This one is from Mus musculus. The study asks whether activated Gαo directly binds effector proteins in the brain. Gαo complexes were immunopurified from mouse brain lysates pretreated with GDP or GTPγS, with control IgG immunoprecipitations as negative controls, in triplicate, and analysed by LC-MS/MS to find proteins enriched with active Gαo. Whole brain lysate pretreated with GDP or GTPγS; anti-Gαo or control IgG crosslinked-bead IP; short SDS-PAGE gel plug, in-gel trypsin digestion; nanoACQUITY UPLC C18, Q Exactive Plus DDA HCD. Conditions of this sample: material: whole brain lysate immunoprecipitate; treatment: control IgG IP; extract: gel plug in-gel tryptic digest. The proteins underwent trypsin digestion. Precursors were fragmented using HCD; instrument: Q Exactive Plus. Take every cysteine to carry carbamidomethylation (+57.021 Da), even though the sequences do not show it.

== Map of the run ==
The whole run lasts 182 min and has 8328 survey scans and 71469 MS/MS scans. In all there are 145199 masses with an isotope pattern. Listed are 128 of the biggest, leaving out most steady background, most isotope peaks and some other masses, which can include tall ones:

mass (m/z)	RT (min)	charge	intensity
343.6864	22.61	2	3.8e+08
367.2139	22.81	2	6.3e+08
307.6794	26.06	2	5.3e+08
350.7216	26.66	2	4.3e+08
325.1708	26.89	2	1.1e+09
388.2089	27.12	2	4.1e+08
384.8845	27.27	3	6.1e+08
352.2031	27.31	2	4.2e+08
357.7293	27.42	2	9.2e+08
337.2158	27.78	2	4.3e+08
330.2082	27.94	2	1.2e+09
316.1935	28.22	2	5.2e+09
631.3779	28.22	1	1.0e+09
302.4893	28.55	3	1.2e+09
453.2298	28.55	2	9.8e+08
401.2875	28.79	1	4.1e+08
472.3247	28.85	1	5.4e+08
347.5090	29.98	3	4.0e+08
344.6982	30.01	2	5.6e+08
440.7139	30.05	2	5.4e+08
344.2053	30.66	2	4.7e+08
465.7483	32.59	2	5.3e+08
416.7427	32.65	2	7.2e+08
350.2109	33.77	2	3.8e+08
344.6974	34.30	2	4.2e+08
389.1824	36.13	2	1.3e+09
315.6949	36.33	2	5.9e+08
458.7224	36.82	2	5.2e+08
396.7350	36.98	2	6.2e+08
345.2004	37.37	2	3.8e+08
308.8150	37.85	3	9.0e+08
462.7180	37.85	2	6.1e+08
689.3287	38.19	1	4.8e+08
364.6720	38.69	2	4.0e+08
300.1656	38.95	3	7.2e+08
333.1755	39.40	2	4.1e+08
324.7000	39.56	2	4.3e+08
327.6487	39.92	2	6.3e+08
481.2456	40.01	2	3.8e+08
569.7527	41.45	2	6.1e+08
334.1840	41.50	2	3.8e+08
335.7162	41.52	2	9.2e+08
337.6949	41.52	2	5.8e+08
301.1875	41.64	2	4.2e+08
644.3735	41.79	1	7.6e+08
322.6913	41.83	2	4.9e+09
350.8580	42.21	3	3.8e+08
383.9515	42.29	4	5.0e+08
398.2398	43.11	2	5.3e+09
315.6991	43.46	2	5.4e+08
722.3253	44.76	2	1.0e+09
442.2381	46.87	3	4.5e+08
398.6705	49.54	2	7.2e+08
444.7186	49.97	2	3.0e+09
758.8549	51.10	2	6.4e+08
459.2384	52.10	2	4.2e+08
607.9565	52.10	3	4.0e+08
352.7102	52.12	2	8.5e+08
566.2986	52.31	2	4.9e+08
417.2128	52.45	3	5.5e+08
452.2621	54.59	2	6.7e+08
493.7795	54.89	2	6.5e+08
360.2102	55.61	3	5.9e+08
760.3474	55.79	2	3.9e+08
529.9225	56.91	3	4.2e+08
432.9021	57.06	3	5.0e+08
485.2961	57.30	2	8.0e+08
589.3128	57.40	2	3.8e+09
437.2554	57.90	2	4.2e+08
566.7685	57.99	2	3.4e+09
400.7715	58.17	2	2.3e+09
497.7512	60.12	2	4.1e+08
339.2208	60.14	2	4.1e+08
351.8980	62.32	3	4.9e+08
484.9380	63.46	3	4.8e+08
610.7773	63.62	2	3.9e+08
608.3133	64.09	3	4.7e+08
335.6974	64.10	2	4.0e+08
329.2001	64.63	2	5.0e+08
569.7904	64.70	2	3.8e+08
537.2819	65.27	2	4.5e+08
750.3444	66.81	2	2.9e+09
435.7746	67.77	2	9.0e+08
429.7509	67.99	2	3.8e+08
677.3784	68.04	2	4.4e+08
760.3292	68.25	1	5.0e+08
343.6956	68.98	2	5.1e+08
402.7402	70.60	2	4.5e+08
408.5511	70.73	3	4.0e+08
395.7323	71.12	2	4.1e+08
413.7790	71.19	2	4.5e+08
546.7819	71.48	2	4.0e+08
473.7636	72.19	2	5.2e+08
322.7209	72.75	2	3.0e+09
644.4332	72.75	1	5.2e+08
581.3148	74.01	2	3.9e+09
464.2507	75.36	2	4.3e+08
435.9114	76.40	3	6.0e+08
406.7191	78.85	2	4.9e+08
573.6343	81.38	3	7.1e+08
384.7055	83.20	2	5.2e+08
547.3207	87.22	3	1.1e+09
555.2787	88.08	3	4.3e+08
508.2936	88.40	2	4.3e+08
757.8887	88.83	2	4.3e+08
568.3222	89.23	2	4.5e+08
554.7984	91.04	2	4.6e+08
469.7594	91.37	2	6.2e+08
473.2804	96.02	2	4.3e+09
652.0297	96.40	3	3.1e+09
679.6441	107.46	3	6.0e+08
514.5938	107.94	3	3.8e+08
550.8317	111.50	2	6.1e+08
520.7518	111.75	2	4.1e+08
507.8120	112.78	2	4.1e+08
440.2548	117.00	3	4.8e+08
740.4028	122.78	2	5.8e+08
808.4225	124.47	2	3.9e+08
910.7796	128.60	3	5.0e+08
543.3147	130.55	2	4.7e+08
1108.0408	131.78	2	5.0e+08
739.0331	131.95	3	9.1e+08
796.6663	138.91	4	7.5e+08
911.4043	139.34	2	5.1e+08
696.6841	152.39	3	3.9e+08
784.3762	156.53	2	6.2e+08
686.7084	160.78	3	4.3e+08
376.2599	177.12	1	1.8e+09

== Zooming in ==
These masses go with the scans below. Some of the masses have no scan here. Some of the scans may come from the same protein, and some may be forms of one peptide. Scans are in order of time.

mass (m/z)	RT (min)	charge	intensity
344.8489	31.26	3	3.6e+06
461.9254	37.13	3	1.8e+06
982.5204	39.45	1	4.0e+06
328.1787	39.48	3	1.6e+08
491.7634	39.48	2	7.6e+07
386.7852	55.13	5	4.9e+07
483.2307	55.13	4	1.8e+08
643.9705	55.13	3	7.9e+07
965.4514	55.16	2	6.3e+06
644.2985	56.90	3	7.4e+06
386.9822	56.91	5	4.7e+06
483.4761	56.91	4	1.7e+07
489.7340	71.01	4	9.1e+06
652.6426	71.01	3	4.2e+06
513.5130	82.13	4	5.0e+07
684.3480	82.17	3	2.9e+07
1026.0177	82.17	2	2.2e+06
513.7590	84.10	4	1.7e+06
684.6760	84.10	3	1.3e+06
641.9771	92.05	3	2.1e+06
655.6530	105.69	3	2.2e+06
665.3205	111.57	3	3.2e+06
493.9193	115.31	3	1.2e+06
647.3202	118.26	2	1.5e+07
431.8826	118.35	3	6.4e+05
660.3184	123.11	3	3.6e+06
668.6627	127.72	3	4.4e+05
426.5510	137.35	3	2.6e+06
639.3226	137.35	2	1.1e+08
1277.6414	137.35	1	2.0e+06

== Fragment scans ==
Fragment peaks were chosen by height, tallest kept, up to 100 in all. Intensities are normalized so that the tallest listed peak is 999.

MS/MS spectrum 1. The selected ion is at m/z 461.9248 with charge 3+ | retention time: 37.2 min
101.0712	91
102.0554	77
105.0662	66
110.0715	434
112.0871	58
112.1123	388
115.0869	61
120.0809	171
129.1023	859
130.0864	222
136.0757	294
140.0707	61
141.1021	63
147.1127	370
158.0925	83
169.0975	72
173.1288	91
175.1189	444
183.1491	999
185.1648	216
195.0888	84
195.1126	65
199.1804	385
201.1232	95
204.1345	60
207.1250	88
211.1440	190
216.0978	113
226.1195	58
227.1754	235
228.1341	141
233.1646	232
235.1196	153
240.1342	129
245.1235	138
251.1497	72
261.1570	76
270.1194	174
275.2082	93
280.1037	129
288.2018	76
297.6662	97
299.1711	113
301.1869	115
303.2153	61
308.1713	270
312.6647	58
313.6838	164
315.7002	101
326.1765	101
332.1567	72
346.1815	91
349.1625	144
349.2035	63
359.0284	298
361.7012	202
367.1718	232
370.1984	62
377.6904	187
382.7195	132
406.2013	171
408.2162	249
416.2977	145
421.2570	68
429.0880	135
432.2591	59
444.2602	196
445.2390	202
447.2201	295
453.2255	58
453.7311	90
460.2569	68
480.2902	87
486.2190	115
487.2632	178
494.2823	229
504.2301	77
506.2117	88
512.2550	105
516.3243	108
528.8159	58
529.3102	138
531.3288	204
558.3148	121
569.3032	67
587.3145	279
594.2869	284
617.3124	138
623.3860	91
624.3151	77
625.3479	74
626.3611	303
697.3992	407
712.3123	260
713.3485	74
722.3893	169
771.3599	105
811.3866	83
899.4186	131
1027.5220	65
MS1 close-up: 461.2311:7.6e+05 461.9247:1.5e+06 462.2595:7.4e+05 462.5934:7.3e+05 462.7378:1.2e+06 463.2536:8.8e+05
Candidate sequences:
#1 [Delta:H(2)C(2)]-ALADEREAVQKK: 0.35
Protein: Spectrin beta chain, non-erythrocytic 1 (Sptbn1, Q62261), if the peptide is right
Labelled peaks: 101.07 is Imm-Q; 102.06 is Imm-E; 112.09 is Imm-R-NH3; 129.10 is y(1)-H2O; 130.09 is y(1)-NH3; 147.11 is y(1); 183.15 is a(2); 211.14 is b(2); 275.21 is y(2); 406.20 is b(7)++; 494.28 is y(8)++; 587.31 is y(10)++; 811.39 is b(7)

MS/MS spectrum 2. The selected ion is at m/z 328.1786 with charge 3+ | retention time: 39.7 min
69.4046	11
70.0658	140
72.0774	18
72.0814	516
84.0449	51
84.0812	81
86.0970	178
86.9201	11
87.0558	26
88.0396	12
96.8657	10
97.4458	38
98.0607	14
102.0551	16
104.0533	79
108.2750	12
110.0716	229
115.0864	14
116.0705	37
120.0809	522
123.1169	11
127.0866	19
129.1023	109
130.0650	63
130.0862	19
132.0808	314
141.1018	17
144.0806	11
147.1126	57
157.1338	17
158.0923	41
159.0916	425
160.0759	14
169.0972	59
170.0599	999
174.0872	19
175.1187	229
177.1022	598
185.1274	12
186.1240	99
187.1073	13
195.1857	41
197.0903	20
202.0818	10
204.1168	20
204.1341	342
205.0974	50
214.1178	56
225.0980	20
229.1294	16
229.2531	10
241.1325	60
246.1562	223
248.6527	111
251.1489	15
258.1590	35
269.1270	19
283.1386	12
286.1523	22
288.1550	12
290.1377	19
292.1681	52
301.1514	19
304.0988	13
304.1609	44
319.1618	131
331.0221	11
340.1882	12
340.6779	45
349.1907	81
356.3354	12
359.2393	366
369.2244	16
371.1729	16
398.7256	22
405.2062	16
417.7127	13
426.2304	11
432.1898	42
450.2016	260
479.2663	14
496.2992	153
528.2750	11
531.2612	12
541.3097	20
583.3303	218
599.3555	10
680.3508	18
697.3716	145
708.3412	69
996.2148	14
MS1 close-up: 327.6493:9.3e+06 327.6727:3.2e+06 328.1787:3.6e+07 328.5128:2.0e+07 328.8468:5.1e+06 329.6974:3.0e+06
Candidate sequences:
#1 WVNSHLAR: 0.99
Protein: Spectrin beta chain, non-erythrocytic 1 (Sptbn1, Q62261) (or a close relative)
Labelled peaks: 72.08 is Imm-V; 86.10 is Imm-L/I; 87.06 is Imm-N; 110.07 is Imm-H; 158.09 is y(1)-NH3; 159.09 is Imm-W; 175.12 is y(1); 229.13 is y(2)-NH3; 246.16 is y(2); 248.65 is y(4)++; 258.16 is a(2); 283.14 is int. VNS-H2O; 286.15 is b(2); 292.17 is y(5)++; 301.15 is int. VNS; 340.19 is y(6)-H2O++; 340.68 is y(6)-NH3++; 349.19 is y(6)++; 359.24 is y(3); 398.73 is y(7)++; 479.27 is y(4)-NH3; 496.30 is y(4); 583.33 is y(5); 680.35 is y(6)-NH3; 697.37 is y(6)

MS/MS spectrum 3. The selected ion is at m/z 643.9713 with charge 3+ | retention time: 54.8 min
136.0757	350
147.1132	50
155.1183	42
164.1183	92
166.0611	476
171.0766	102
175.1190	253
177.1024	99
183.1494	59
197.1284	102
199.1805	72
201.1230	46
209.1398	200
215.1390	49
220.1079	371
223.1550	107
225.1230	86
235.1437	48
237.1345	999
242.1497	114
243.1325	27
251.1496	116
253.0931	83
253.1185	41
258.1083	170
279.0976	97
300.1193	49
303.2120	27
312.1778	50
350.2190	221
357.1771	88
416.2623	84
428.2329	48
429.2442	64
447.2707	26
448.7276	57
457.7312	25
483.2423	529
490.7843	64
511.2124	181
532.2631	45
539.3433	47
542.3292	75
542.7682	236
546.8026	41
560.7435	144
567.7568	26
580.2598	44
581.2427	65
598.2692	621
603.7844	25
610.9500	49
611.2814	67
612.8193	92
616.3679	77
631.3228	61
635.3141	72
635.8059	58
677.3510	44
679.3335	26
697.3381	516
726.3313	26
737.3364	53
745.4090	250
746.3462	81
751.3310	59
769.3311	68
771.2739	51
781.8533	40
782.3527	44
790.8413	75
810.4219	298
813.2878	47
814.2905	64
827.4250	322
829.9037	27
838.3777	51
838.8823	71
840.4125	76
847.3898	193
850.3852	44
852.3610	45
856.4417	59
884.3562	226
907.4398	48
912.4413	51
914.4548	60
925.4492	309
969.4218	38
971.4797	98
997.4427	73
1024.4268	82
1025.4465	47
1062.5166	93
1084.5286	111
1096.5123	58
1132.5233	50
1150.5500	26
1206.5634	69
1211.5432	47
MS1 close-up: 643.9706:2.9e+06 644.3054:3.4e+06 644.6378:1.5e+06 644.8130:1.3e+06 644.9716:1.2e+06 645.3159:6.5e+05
Candidate sequences:
#1 VHLENMGSHDIVDGNHR: 0.99
Protein: Spectrin beta chain, non-erythrocytic 1 (Sptbn1, Q62261) (or a close relative)
Labelled peaks: 175.12 is y(1); 209.14 is a(2); 215.14 is int. LE-CO; 223.16 is int. HL-CO; 225.12 is int. LE-H2O; 237.13 is b(2); 243.13 is int. LE; 251.15 is int. HL; 253.09 is int. HD; 312.18 is y(2); 350.22 is b(3); 357.18 is int. LEN; 483.24 is y(4); 560.74 is b(10)++; 580.26 is y(5)-H2O; 581.24 is y(5)-NH3; 598.27 is y(5); 603.78 is y(11)++; 610.95 is y(16)+++; 611.28 is y(16)+++ iso1; 679.33 is y(6)-H2O; 697.34 is y(6); 726.33 is y(13)++; 790.84 is y(14)++; 810.42 is y(7); 838.38 is y(15)-H2O++; 838.88 is y(15)-NH3++; 847.39 is y(15)++; 850.39 is b(8)-H2O; 907.44 is y(8)-H2O; 925.45 is y(8); 1062.52 is y(9); 1132.52 is y(10)-NH3; 1206.56 is y(11)

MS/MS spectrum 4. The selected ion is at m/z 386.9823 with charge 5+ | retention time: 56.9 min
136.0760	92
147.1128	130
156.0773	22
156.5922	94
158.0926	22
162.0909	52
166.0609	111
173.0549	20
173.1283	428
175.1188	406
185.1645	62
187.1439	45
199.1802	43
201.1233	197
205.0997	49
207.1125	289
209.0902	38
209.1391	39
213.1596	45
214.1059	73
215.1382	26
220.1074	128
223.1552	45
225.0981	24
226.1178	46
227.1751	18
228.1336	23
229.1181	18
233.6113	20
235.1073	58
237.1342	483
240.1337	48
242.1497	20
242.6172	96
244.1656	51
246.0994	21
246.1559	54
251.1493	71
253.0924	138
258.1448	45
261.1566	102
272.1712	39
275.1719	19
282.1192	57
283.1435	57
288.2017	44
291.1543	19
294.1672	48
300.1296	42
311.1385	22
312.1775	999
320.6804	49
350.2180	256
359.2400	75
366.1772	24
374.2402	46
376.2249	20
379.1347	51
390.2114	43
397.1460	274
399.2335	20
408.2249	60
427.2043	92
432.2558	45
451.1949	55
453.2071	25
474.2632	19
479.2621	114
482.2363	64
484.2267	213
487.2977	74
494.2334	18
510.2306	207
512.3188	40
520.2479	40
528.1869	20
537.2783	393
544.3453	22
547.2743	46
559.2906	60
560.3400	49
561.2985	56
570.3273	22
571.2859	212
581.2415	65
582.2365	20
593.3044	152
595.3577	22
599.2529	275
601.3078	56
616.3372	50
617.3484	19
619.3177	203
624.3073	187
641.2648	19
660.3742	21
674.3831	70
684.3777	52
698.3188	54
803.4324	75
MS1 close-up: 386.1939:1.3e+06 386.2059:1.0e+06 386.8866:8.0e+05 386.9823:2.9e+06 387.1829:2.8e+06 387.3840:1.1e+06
Compared with scan 3, this peptide measures about 0.98 Da heavier. Recurring here: that scan's b(2), b(3), y(1) and y(2). Shifted by that mass: scan 3's y(4) to 484.23, y(5) to 599.25, y(6) to 698.32.
Candidate sequences:
#1 VHLENMGSHDIVDGN[Deamidated]HR: 0.99
Protein: Spectrin beta chain, non-erythrocytic 1 (Sptbn1, Q62261) (or a close relative)
Labelled peaks: 156.59 is y(2)++; 158.09 is y(1)-NH3; 175.12 is y(1); 209.14 is a(2); 214.11 is y(3)++; 237.13 is b(2); 240.13 is b(4)++; 242.62 is y(4)++; 282.12 is int. GSH; 294.17 is y(2)-H2O; 300.13 is y(5)++; 312.18 is y(2); 350.22 is b(3); 366.18 is int. HDI; 397.15 is int. GSHD; 427.20 is y(3); 453.21 is int. SHDI; 479.26 is b(4); 484.23 is y(4); 494.23 is int. HLEN; 581.24 is y(5)-H2O; 593.30 is b(5); 599.25 is y(5); 698.32 is y(6)

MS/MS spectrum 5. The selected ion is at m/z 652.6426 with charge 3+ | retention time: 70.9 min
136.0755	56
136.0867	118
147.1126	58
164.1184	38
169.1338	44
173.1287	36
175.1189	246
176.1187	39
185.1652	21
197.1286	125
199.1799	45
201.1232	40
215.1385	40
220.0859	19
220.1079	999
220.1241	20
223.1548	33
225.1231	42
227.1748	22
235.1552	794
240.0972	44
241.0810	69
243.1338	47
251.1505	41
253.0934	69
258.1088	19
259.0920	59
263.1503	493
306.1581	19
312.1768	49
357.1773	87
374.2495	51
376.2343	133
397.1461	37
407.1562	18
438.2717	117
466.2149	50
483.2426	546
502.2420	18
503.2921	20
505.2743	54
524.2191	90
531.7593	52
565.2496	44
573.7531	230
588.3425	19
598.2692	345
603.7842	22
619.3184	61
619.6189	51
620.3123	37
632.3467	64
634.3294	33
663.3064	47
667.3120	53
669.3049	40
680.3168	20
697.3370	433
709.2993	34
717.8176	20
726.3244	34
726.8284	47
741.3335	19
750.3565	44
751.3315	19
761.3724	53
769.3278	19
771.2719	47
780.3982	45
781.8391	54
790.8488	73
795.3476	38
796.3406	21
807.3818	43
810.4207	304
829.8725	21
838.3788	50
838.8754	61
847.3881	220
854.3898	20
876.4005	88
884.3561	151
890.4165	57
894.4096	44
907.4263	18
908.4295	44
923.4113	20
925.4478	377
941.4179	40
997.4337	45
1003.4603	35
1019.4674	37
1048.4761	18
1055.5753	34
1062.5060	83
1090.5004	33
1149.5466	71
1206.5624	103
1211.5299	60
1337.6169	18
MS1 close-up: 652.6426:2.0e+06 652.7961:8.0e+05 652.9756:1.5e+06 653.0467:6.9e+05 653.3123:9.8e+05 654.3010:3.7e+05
Compared with scan 3, this peptide measures about 26.01 Da heavier. Shared peaks include that scan's y(7), y(8), y(9), y(11), y(11)++, y(13)++, y(14)++ and y(15)++. Moved by the same mass, divided by the ion's charge: scan 3's b(2) to 263.15, b(3) to 376.23, b(10)++ to 573.75.
Candidate sequences:
#1 [Delta:H(2)C(2)]-VHLENMGSHDIVDGNHR: 0.85
Protein: Spectrin beta chain, non-erythrocytic 1 (Sptbn1, Q62261) (or a close relative)
Labelled peaks: 175.12 is y(1); 215.14 is int. LE-CO; 223.15 is int. HL-CO; 225.12 is int. LE-H2O; 235.16 is a(2); 243.13 is int. LE; 251.15 is int. HL; 253.09 is int. HD; 263.15 is b(2); 312.18 is y(2); 357.18 is int. LEN; 376.23 is b(3); 397.15 is int. GSHD; 466.21 is y(4)-NH3; 483.24 is y(4); 505.27 is b(4); 531.76 is y(9)++; 573.75 is b(10)++; 598.27 is y(5); 603.78 is y(11)++; 619.32 is b(5); 669.30 is y(12)++; 680.32 is y(6)-NH3; 697.34 is y(6); 717.82 is y(13)-NH3++; 726.32 is y(13)++; 726.83 is y(13)++ iso1; 750.36 is b(6); 781.84 is y(14)-H2O++; 790.85 is y(14)++; 807.38 is b(7); 810.42 is y(7); 838.38 is y(15)-H2O++; 838.88 is y(15)-NH3++; 847.39 is y(15)++; 876.40 is b(8)-H2O; 894.41 is b(8); 908.43 is y(8)-NH3; 925.45 is y(8); 1062.51 is y(9); 1149.55 is y(10); 1206.56 is y(11)

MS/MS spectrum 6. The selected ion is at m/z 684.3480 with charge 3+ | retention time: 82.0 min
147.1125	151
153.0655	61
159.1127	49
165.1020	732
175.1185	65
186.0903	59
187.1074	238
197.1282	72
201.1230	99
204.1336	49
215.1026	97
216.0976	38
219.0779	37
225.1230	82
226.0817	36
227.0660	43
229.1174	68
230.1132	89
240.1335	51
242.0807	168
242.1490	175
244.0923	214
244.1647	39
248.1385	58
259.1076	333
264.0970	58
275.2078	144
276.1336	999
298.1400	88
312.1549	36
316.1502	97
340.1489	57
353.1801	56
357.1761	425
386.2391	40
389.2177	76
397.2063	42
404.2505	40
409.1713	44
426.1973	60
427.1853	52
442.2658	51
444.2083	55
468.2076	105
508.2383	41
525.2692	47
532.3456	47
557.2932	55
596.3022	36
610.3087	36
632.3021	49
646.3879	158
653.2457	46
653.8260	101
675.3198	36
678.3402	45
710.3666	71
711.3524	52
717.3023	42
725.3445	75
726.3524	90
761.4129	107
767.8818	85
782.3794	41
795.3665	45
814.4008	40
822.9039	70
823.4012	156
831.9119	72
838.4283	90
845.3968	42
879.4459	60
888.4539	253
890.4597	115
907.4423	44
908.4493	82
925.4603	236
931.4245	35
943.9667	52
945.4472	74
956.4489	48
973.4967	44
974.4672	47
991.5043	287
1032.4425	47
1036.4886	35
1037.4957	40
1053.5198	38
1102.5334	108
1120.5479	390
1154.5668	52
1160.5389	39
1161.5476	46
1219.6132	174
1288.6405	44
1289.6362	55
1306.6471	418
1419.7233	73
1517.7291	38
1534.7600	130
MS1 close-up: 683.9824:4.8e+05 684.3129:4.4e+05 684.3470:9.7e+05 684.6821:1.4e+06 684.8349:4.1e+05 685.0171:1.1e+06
Candidate sequences:
#1 FQIQDISVETEDNKEKK: 0.99
Protein: Spectrin beta chain, non-erythrocytic 1 (Sptbn1, Q62261)
Labelled peaks: 147.11 is y(1); 159.11 is int. SV-CO; 187.11 is int. SV; 201.12 is int. IS; 216.10 is int. QD-CO; 229.12 is int. DI; 242.15 is int. QI; 244.09 is int. QD; 248.14 is a(2); 259.11 is b(2)-NH3; 275.21 is y(2); 276.13 is b(2); 298.14 is int. DIS-H2O; 316.15 is int. DIS; 357.18 is int. IQD; 386.24 is y(3)-H2O; 389.22 is b(3); 404.25 is y(3); 444.21 is int. QDIS; 532.35 is y(4); 610.31 is y(10)++; 632.30 is b(5); 646.39 is y(5); 653.83 is y(11)++; 678.34 is precursor-H2O+++; 710.37 is y(12)++; 761.41 is y(6); 767.88 is y(13)++; 814.40 is b(7)-H2O; 822.90 is y(14)-H2O++; 823.40 is y(14)-NH3++; 831.91 is y(14)++; 879.45 is y(15)-H2O++; 888.45 is y(15)++; 890.46 is y(7); 943.97 is b(16)-H2O++; 973.50 is y(8)-H2O; 991.50 is y(8); 1102.53 is y(9)-H2O; 1120.55 is y(9); 1219.61 is y(10); 1288.64 is y(11)-H2O; 1289.64 is y(11)-H2O iso1; 1306.65 is y(11); 1419.72 is y(12); 1517.73 is y(13)-NH3; 1534.76 is y(13)

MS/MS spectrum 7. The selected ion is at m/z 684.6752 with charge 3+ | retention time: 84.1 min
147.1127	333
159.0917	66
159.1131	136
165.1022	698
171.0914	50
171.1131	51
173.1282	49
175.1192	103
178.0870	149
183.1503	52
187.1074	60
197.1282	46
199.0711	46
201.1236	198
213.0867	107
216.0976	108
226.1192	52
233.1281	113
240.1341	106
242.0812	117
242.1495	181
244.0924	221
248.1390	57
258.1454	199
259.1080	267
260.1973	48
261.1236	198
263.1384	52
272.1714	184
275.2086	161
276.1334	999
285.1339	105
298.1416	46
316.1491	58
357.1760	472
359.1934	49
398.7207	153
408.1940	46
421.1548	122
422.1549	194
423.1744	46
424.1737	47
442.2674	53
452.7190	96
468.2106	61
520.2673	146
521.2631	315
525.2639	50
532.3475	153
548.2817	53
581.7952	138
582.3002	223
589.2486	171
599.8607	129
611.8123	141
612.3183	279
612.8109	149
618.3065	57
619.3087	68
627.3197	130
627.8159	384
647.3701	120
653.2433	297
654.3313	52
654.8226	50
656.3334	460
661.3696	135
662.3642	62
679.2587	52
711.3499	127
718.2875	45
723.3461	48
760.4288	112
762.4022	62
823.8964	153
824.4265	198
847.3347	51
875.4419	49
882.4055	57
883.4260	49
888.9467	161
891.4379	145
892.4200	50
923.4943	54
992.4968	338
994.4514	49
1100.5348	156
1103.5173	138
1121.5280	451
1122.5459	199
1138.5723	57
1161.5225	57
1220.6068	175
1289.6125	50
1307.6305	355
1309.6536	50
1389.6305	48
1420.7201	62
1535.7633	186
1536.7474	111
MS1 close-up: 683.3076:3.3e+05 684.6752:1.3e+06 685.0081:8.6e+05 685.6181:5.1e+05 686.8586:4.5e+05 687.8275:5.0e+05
Compared with scan 6, this peptide measures about 0.98 Da heavier. The peaks in common include scan 6's b(2), y(1), y(2) and y(4). Shifted by that mass: scan 6's y(5) to 647.37, y(6) to 762.40, y(7) to 891.44, y(8) to 992.50, y(9) to 1121.53.
Candidate sequences:
#1 FQIQDISVETEDN[Deamidated]KEKK: 0.98
Protein: Spectrin beta chain, non-erythrocytic 1 (Sptbn1, Q62261)
Labelled peaks: 147.11 is y(1); 248.14 is a(2); 259.11 is b(2)-NH3; 275.21 is y(2); 276.13 is b(2); 298.14 is int. DIS-H2O; 316.15 is int. DIS; 357.18 is int. IQD; 532.35 is y(4); 647.37 is y(5); 654.33 is y(11)++; 762.40 is y(6); 823.90 is y(14)-NH3++; 888.95 is y(15)++; 891.44 is y(7); 992.50 is y(8); 1103.52 is y(9)-H2O; 1121.53 is y(9); 1220.61 is y(10); 1289.61 is y(11)-H2O; 1307.63 is y(11); 1420.72 is y(12); 1535.76 is y(13)

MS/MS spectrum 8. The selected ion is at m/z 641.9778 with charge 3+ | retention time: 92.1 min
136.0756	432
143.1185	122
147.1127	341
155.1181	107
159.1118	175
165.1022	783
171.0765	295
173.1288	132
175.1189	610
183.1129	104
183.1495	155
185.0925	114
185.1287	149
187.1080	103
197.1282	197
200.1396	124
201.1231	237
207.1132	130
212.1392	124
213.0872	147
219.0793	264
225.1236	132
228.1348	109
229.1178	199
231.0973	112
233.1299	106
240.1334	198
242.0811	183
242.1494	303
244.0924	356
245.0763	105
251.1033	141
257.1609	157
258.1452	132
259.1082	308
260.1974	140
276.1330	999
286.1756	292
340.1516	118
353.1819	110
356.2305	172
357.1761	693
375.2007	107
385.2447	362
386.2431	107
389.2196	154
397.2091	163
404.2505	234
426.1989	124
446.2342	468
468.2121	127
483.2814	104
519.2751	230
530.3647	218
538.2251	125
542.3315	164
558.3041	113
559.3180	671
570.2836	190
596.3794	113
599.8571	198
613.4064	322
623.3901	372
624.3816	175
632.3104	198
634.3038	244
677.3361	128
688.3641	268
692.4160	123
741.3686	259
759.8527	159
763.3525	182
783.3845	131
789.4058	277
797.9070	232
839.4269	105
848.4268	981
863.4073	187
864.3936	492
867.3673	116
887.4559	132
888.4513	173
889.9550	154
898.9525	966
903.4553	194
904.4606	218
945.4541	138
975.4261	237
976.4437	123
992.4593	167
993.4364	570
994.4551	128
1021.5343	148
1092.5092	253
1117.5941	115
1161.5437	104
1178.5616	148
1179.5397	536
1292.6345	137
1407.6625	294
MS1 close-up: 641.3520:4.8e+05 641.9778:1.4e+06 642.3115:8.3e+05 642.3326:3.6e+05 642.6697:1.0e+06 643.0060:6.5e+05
Compared with scan 7, the neutral mass is about 128.09 Da lighter. Recurring here: that scan's b(2) and y(1). Moved by the same mass: that scan's y(4) to 404.25 (y(3) here), y(5) to 519.28 (y(4) here), y(6) to 634.30 (y(5) here), y(7) to 763.35 (y(6) here), y(8) to 864.39 (y(7) here).
Candidate sequences:
#1 FQIQDISVETEDN[Deamidated]KEK: 0.99
Protein: Spectrin beta chain, non-erythrocytic 1 (Sptbn1, Q62261)
Labelled peaks: 147.11 is y(1); 258.15 is y(2)-H2O; 259.11 is b(2)-NH3; 276.13 is b(2); 357.18 is int. IQD; 386.24 is y(3)-H2O; 389.22 is b(3); 404.25 is y(3); 519.28 is y(4); 632.31 is b(5); 634.30 is y(5); 759.85 is y(13)-NH3++; 763.35 is y(6); 864.39 is y(7); 975.43 is y(8)-H2O; 993.44 is y(8); 1092.51 is y(9); 1161.54 is y(10)-H2O; 1179.54 is y(10); 1292.63 is y(11); 1407.66 is y(12)

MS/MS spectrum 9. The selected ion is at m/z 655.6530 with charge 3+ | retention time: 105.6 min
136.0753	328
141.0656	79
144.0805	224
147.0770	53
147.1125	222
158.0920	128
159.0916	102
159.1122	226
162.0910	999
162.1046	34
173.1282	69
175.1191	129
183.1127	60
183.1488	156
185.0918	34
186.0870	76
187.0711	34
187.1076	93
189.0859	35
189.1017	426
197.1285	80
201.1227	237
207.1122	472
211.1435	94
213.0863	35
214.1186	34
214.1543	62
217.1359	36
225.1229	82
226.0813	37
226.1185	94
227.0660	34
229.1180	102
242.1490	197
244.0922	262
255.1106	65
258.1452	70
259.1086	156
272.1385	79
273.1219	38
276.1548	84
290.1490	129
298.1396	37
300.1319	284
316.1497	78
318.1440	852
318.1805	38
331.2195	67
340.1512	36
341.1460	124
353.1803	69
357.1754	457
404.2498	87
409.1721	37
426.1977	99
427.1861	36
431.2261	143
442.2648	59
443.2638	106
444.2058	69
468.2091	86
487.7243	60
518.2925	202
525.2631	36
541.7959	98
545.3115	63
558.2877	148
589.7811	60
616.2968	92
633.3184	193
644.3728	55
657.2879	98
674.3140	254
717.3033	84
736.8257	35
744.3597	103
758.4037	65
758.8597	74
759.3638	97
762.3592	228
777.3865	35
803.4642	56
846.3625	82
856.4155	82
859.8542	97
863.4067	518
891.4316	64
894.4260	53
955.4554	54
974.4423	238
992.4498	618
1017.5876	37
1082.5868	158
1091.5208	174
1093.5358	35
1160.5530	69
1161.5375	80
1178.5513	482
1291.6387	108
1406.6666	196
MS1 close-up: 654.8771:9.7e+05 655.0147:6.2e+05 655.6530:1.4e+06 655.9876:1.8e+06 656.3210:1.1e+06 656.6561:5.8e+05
Candidate sequences:
#1 [Acetyl]-FQIQDISVETEDNKEK: 0.90
Protein: Spectrin beta chain, non-erythrocytic 1 (Sptbn1, Q62261)
Labelled peaks: 147.11 is y(1); 159.11 is int. SV-CO; 162.09 is a(1); 173.13 is int. IS-CO; 183.11 is int. IS-H2O; 187.11 is int. SV; 201.12 is int. IS; 214.15 is int. QI-CO; 229.12 is int. DI; 242.15 is int. QI; 244.09 is int. QD; 258.15 is y(2)-H2O; 276.15 is y(2); 290.15 is a(2); 298.14 is int. DIS-H2O; 300.13 is b(2)-H2O; 316.15 is int. DIS; 318.14 is b(2); 357.18 is int. IQD; 404.25 is y(3); 431.23 is b(3); 444.21 is int. QDIS; 487.72 is y(8)-H2O++; 518.29 is y(4); 589.78 is y(10)++; 616.30 is y(5)-NH3; 633.32 is y(5); 657.29 is b(5)-NH3; 674.31 is b(5); 758.86 is y(13)-H2O++; 759.36 is y(13)-H2O++ iso1; 762.36 is y(6); 856.42 is b(7)-H2O; 863.41 is y(7); 974.44 is y(8)-H2O; 992.45 is y(8); 1091.52 is y(9); 1178.55 is y(10); 1291.64 is y(11); 1406.67 is y(12)

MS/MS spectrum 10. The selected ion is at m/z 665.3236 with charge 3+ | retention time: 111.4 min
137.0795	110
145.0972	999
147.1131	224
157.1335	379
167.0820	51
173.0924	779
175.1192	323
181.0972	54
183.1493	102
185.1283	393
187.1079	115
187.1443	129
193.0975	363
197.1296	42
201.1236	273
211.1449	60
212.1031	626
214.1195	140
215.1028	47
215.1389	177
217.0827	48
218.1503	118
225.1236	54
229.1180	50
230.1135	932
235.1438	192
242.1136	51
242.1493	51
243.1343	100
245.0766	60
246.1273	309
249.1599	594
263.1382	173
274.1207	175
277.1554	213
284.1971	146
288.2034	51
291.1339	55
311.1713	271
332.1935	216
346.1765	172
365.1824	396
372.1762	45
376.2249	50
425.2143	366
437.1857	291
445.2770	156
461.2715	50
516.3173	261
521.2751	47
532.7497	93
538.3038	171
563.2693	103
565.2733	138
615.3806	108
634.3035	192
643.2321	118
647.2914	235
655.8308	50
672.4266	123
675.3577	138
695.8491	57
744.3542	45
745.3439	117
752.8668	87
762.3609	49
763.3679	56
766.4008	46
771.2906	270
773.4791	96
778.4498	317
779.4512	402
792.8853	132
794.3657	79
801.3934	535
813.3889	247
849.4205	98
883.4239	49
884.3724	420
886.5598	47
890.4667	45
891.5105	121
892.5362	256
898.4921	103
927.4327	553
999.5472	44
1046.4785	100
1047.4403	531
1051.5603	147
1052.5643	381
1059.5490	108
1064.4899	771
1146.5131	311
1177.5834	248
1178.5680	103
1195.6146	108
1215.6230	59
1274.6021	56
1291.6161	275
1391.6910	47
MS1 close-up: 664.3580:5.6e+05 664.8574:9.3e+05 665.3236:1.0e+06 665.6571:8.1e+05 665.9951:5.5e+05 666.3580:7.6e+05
Candidate sequences:
#1 TAGYPNVNIHNFTTSW[Oxidation]R: 0.70
Protein: Spectrin beta chain, non-erythrocytic 1 (Sptbn1, Q62261), if the peptide is right
Labelled peaks: 145.10 is a(2); 173.09 is b(2); 175.12 is y(1); 212.10 is b(3)-H2O; 230.11 is b(3); 311.17 is int. PNV; 425.21 is int. PNVN; 532.75 is y(8)++; 565.27 is y(4); 675.36 is int. PNVNIH; 695.85 is y(11)++; 744.35 is y(12)-NH3++; 752.87 is y(12)++; 792.89 is y(13)-NH3++; 801.39 is y(13)++; 813.39 is y(6); 927.43 is y(7); 1046.48 is y(8)-H2O; 1064.49 is y(8); 1177.58 is y(9); 1274.60 is y(10)-NH3; 1291.62 is y(10)

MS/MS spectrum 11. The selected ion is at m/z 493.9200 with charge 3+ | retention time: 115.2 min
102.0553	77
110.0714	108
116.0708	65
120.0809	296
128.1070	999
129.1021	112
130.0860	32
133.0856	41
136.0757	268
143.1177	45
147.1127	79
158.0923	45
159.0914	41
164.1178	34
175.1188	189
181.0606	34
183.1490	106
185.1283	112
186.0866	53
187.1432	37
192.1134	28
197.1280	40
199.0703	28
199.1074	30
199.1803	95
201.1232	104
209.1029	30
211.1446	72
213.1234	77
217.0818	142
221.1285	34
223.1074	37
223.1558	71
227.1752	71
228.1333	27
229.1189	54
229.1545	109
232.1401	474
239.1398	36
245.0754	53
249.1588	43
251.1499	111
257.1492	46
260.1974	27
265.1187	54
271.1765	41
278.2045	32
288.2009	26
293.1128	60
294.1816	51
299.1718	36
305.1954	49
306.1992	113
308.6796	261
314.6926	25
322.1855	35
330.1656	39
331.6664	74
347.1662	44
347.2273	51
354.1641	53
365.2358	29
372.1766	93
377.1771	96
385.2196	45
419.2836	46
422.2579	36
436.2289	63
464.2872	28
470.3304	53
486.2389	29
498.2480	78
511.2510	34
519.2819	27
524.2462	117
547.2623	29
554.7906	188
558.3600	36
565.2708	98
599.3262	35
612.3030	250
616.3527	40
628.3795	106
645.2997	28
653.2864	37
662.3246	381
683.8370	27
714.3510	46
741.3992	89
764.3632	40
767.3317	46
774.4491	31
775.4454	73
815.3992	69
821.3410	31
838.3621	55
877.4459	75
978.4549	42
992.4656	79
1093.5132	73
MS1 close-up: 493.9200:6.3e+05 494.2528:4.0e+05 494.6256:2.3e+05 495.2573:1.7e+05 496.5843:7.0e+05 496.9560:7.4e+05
Candidate sequences:
#1 [Acetyl]-ITDLYTDLRDGR: 0.75
Protein: Spectrin beta chain, non-erythrocytic 1 (Sptbn1, Q62261), if the peptide is right
Labelled peaks: 128.11 is a(1); 136.08 is Imm-Y; 158.09 is y(1)-NH3; 175.12 is y(1); 199.07 is int. TD-H2O; 201.12 is int. DL-CO; 217.08 is int. TD; 229.12 is int. DL; 229.15 is a(2); 232.14 is y(2); 239.14 is b(2)-H2O; 257.15 is b(2); 265.12 is int. YT; 308.68 is y(5)++; 330.17 is int. TDL; 347.17 is y(3); 354.16 is b(3)-H2O; 372.18 is b(3); 385.22 is int. DLR; 486.24 is y(4)-NH3; 498.25 is y(8)++; 554.79 is y(9)++; 599.33 is y(5)-NH3; 612.30 is y(10)++; 616.35 is y(5); 714.35 is y(6)-NH3; 815.40 is y(7)-NH3; 978.45 is y(8)-NH3

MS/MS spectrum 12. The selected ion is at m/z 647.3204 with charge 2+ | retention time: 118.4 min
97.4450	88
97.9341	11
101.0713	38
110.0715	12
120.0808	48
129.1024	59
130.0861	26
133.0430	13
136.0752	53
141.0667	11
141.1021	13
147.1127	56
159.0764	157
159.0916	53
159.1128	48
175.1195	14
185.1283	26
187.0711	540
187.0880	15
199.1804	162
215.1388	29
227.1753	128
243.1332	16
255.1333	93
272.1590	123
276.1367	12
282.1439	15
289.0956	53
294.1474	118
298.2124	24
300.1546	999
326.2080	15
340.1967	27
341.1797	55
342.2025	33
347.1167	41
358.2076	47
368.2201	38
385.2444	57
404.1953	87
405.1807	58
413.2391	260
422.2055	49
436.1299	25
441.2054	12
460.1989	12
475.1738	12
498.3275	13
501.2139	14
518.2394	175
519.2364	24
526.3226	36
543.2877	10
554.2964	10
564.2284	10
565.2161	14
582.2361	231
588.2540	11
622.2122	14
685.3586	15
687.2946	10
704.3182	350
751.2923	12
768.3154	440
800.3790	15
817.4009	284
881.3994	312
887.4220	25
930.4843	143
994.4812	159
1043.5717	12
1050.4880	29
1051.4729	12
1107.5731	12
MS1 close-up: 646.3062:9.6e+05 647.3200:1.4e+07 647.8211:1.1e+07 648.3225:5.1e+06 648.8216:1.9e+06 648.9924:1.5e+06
Candidate sequences:
#1 DALLLWCQM[Oxidation]K: 0.99
Protein: Spectrin beta chain, non-erythrocytic 1 (Sptbn1, Q62261) (or a close relative)
Labelled peaks: 101.07 is Imm-Q; 129.10 is y(1)-H2O; 130.09 is y(1)-NH3; 133.04 is Imm-C(cam); 147.11 is y(1); 159.08 is a(2); 159.09 is Imm-W; 185.13 is int. AL; 187.07 is b(2); 199.18 is int. LL-CO; 227.18 is int. LL; 272.16 is a(3); 276.14 is y(2)-H2O; 282.14 is b(3)-H2O; 289.10 is int. CQ; 294.15 is y(2); 298.21 is int. ALL; 300.15 is b(3); 347.12 is int. WC; 358.21 is y(3)-CH4SO; 385.24 is a(4); 404.20 is y(3)-H2O; 405.18 is y(3)-NH3; 413.24 is b(4); 422.21 is y(3); 436.13 is int. CQM[Oxidation]; 441.21 is y(6)++; 460.20 is int. LWC; 475.17 is int. WCQ; 498.33 is a(5); 518.24 is y(4)-CH4SO; 526.32 is b(5); 564.23 is y(4)-H2O; 582.24 is y(4); 622.21 is int. WCQM[Oxidation]; 704.32 is y(5)-CH4SO; 751.29 is y(5)-NH3; 768.32 is y(5); 817.40 is y(6)-CH4SO; 881.40 is y(6); 930.48 is y(7)-CH4SO; 994.48 is y(7); 1043.57 is y(8)-CH4SO; 1107.57 is y(8)

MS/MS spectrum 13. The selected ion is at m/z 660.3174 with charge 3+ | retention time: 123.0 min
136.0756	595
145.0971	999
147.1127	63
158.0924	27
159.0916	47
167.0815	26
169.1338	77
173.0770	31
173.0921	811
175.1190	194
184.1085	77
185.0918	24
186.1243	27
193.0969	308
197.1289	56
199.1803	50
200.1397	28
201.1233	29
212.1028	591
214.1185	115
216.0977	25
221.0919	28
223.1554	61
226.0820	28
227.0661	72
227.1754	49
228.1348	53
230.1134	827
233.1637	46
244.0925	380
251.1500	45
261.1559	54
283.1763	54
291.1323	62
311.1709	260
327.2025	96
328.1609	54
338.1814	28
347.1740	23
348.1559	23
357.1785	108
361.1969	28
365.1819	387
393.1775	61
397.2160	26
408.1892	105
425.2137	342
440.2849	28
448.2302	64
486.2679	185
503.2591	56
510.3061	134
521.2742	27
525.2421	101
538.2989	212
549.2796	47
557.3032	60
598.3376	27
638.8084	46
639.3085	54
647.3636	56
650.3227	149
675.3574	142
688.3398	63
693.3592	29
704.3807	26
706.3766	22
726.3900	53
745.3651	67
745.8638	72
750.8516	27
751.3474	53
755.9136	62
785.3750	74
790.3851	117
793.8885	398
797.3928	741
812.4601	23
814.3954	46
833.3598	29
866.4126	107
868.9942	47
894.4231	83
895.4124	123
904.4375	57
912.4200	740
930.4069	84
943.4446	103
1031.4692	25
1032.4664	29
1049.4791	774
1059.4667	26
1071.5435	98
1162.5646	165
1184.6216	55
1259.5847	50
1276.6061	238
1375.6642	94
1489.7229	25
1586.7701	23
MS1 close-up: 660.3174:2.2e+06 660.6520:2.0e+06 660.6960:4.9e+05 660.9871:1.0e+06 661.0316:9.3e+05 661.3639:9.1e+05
Candidate sequences:
#1 TAGYPNVNIHN[Deamidated]FTTSWR: 0.99
Protein: Spectrin beta chain, non-erythrocytic 1 (Sptbn1, Q62261)
Labelled peaks: 136.08 is Imm-Y; 145.10 is a(2); 158.09 is y(1)-NH3; 159.09 is Imm-W; 173.09 is b(2); 175.12 is y(1); 186.12 is int. NV-CO; 193.10 is int. GY-CO; 200.14 is int. NI-CO; 212.10 is b(3)-H2O; 214.12 is int. NV; 221.09 is int. GY; 223.16 is int. IH-CO; 228.13 is int. NI; 230.11 is b(3); 251.15 is int. IH; 311.17 is int. PNV; 327.20 is int. VNI; 328.16 is int. NVN; 361.20 is y(2); 365.18 is a(4); 393.18 is b(4); 425.21 is int. PNVN; 448.23 is y(3); 525.24 is y(8)++; 538.30 is int. PNVNI; 549.28 is y(4); 638.81 is y(10)++; 639.31 is y(10)++ iso1; 650.32 is y(5); 675.36 is int. PNVNIH; 688.34 is y(11)++; 745.37 is y(12)++; 745.86 is y(12)++ iso1; 785.38 is y(13)-NH3++; 793.89 is y(13)++; 797.39 is y(6); 866.41 is y(14)-H2O++; 912.42 is y(7); 1031.47 is y(8)-H2O; 1032.47 is y(8)-H2O iso1; 1049.48 is y(8); 1162.56 is y(9); 1259.58 is y(10)-NH3; 1276.61 is y(10); 1375.66 is y(11); 1489.72 is y(12); 1586.77 is y(13)

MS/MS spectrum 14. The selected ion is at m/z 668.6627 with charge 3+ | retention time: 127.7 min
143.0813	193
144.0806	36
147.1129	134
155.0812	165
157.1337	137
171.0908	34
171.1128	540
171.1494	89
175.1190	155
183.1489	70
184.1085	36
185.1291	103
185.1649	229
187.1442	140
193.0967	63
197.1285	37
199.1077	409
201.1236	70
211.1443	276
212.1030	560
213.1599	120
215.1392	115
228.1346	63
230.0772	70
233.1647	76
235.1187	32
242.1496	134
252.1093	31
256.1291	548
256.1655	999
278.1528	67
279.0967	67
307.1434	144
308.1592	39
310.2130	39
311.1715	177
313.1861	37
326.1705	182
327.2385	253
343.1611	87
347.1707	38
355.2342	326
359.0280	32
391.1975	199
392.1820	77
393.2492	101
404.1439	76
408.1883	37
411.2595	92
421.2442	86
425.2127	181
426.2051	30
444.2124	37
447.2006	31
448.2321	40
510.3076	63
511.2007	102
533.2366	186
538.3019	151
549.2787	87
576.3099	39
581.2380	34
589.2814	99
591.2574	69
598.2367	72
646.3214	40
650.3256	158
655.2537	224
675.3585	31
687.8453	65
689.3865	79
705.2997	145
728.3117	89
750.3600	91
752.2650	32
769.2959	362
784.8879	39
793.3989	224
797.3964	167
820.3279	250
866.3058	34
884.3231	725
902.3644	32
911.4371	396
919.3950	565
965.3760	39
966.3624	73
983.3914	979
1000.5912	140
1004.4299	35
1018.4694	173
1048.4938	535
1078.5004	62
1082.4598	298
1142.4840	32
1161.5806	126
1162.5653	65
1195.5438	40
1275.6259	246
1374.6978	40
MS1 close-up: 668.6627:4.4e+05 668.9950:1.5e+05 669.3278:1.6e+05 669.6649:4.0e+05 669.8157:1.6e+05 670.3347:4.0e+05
Compared with scan 13, this peptide measures about 25.04 Da heavier. The peaks in common include that scan's y(1), y(3), y(4), y(5) and y(6).
Candidate sequences:
#1 [Delta:H(2)C(2)]-TAGYPNVNIHNFTTSWR: 0.85
Protein: Spectrin beta chain, non-erythrocytic 1 (Sptbn1, Q62261)
Labelled peaks: 171.11 is a(2); 175.12 is y(1); 199.11 is b(2); 228.13 is a(3); 256.13 is b(3); 311.17 is int. PNV; 425.21 is int. PNVN; 448.23 is y(3); 538.30 is int. PNVNI; 549.28 is y(4); 650.33 is y(5); 675.36 is int. PNVNIH; 687.85 is y(11)++; 784.89 is y(13)-NH3++; 793.40 is y(13)++; 797.40 is y(6); 911.44 is y(7); 1048.49 is y(8); 1161.58 is y(9); 1275.63 is y(10); 1374.70 is y(11)

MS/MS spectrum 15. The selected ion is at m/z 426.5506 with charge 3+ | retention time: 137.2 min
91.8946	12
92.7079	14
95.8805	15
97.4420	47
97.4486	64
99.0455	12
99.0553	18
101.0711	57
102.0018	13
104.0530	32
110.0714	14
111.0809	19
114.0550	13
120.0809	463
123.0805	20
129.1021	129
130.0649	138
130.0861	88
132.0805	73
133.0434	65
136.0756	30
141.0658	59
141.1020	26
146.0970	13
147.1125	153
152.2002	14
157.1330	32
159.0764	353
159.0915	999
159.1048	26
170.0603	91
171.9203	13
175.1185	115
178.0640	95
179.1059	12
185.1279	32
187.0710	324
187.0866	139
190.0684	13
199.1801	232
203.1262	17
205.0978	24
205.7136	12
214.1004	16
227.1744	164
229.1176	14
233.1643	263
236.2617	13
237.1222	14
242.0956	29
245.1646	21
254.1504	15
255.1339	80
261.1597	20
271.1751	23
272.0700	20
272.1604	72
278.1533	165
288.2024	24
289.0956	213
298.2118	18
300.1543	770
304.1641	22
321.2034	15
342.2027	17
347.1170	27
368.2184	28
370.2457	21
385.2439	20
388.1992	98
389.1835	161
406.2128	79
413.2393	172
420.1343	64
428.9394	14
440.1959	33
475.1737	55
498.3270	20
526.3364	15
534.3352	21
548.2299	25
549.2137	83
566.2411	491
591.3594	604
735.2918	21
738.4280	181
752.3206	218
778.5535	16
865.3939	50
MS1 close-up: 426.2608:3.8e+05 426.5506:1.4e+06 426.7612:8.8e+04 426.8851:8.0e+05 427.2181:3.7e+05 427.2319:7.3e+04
Against scan 12, this peptide measures about 16.00 Da lighter. Recurring here: scan 12's b(2), b(3), b(4) and y(1). Shifted by that mass: scan 12's y(2) to 278.15, y(3) to 406.21, y(4) to 566.24, y(5) to 752.32.
Candidate sequences:
#1 DALLLWCQMK: 0.99
Protein: Spectrin beta chain, non-erythrocytic 1 (Sptbn1, Q62261) (or a close relative)
Labelled peaks: 101.07 is Imm-Q; 104.05 is Imm-M; 129.10 is y(1)-H2O; 130.09 is y(1)-NH3; 133.04 is Imm-C(cam); 147.11 is y(1); 157.13 is int. AL-CO; 159.08 is a(2); 159.09 is Imm-W; 185.13 is int. AL; 187.07 is b(2); 199.18 is int. LL-CO; 227.17 is int. LL; 272.16 is a(3); 278.15 is y(2); 289.10 is int. CQ; 298.21 is int. ALL; 300.15 is b(3); 347.12 is int. WC; 385.24 is a(4); 388.20 is y(3)-H2O; 389.18 is y(3)-NH3; 406.21 is y(3); 413.24 is b(4); 420.13 is int. CQM; 475.17 is int. WCQ; 526.34 is int. LLLW; 548.23 is y(4)-H2O; 549.21 is y(4)-NH3; 566.24 is y(4); 735.29 is y(5)-NH3; 752.32 is y(5)

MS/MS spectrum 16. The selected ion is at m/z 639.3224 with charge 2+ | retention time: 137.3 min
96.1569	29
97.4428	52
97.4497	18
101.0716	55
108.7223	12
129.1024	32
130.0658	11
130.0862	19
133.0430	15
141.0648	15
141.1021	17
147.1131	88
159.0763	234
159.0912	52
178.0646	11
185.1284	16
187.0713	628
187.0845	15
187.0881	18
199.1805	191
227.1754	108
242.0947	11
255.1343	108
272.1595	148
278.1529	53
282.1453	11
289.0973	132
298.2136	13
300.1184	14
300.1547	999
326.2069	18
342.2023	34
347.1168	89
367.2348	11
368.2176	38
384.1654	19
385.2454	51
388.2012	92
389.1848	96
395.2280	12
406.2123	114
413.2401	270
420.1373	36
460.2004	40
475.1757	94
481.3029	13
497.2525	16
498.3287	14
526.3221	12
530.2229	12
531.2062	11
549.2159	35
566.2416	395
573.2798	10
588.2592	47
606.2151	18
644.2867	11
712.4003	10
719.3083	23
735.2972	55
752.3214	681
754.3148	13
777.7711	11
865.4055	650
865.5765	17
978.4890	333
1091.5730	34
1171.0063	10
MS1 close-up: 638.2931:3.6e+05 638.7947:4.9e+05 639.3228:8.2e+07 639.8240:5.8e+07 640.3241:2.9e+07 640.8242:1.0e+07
The same neutral mass as scan 15, at another charge and at about the same time. Recurring here: that scan's b(2), b(3), b(4), y(1), y(2), y(3), y(4) and y(5).
Candidate sequences:
#1 DALLLWCQMK: 0.99
Protein: Spectrin beta chain, non-erythrocytic 1 (Sptbn1, Q62261) (or a close relative)
Labelled peaks: 101.07 is Imm-Q; 129.10 is y(1)-H2O; 130.09 is y(1)-NH3; 133.04 is Imm-C(cam); 147.11 is y(1); 159.08 is a(2); 159.09 is Imm-W; 185.13 is int. AL; 187.07 is b(2); 199.18 is int. LL-CO; 227.18 is int. LL; 272.16 is a(3); 278.15 is y(2); 282.15 is b(3)-H2O; 289.10 is int. CQ; 298.21 is int. ALL; 300.15 is b(3); 347.12 is int. WC; 385.25 is a(4); 388.20 is y(3)-H2O; 389.18 is y(3)-NH3; 395.23 is b(4)-H2O; 406.21 is y(3); 413.24 is b(4); 420.14 is int. CQM; 460.20 is int. LWC; 475.18 is int. WCQ; 498.33 is a(5); 526.32 is b(5); 549.22 is y(4)-NH3; 566.24 is y(4); 588.26 is int. LWCQ; 606.22 is int. WCQM; 712.40 is b(6); 735.30 is y(5)-NH3; 752.32 is y(5); 865.41 is y(6); 978.49 is y(7); 1091.57 is y(8)

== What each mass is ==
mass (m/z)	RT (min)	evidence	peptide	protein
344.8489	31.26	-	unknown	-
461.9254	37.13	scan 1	[Delta:H(2)C(2)]-ALADEREAVQKK (only a guess)	Sptbn1, if the peptide is right
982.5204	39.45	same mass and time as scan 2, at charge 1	WVNSHLAR	Sptbn1 (or a close relative)
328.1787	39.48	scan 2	WVNSHLAR	Sptbn1 (or a close relative)
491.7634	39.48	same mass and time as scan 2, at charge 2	WVNSHLAR	Sptbn1 (or a close relative)
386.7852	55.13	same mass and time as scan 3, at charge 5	VHLENMGSHDIVDGNHR	Sptbn1 (or a close relative)
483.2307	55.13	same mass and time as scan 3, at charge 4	VHLENMGSHDIVDGNHR	Sptbn1 (or a close relative)
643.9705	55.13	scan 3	VHLENMGSHDIVDGNHR	Sptbn1 (or a close relative)
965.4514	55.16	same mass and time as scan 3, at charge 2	VHLENMGSHDIVDGNHR	Sptbn1 (or a close relative)
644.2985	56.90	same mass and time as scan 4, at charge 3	VHLENMGSHDIVDGN[Deamidated]HR	Sptbn1 (or a close relative)
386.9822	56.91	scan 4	VHLENMGSHDIVDGN[Deamidated]HR	Sptbn1 (or a close relative)
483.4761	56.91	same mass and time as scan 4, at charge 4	VHLENMGSHDIVDGN[Deamidated]HR	Sptbn1 (or a close relative)
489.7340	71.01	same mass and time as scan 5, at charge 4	[Delta:H(2)C(2)]-VHLENMGSHDIVDGNHR	Sptbn1 (or a close relative)
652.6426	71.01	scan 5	[Delta:H(2)C(2)]-VHLENMGSHDIVDGNHR	Sptbn1 (or a close relative)
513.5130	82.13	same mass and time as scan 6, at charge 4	FQIQDISVETEDNKEKK	Sptbn1
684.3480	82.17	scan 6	FQIQDISVETEDNKEKK	Sptbn1
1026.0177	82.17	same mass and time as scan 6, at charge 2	FQIQDISVETEDNKEKK	Sptbn1
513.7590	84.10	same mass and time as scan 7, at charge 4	FQIQDISVETEDN[Deamidated]KEKK	Sptbn1
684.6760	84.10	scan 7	FQIQDISVETEDN[Deamidated]KEKK	Sptbn1
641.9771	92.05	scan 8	FQIQDISVETEDN[Deamidated]KEK	Sptbn1
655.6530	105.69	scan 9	[Acetyl]-FQIQDISVETEDNKEK	Sptbn1
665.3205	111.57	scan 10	TAGYPNVNIHNFTTSW[Oxidation]R (uncertain)	Sptbn1, if the peptide is right
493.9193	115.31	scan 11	[Acetyl]-ITDLYTDLRDGR (uncertain)	Sptbn1, if the peptide is right
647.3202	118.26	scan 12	DALLLWCQM[Oxidation]K	Sptbn1 (or a close relative)
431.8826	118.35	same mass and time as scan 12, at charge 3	DALLLWCQM[Oxidation]K	Sptbn1 (or a close relative)
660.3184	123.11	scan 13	TAGYPNVNIHN[Deamidated]FTTSWR	Sptbn1
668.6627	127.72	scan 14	[Delta:H(2)C(2)]-TAGYPNVNIHNFTTSWR	Sptbn1
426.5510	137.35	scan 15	DALLLWCQMK	Sptbn1 (or a close relative)
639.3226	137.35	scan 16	DALLLWCQMK	Sptbn1 (or a close relative)
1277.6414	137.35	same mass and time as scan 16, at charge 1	DALLLWCQMK	Sptbn1 (or a close relative)

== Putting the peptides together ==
- Scans 2, 3, 4, 5, 6, 7, 8, 9, 12, 13, 14, 15 and 16: 6 peptides of Spectrin beta chain, non-erythrocytic 1 (Sptbn1, Q62261). These scans cover residues 63-70, 128-144, 157-173 and 177-203 of its 2363 residues. 3 of the peptides could also come from a close relative. Scans 1, 10 and 11 may belong here too.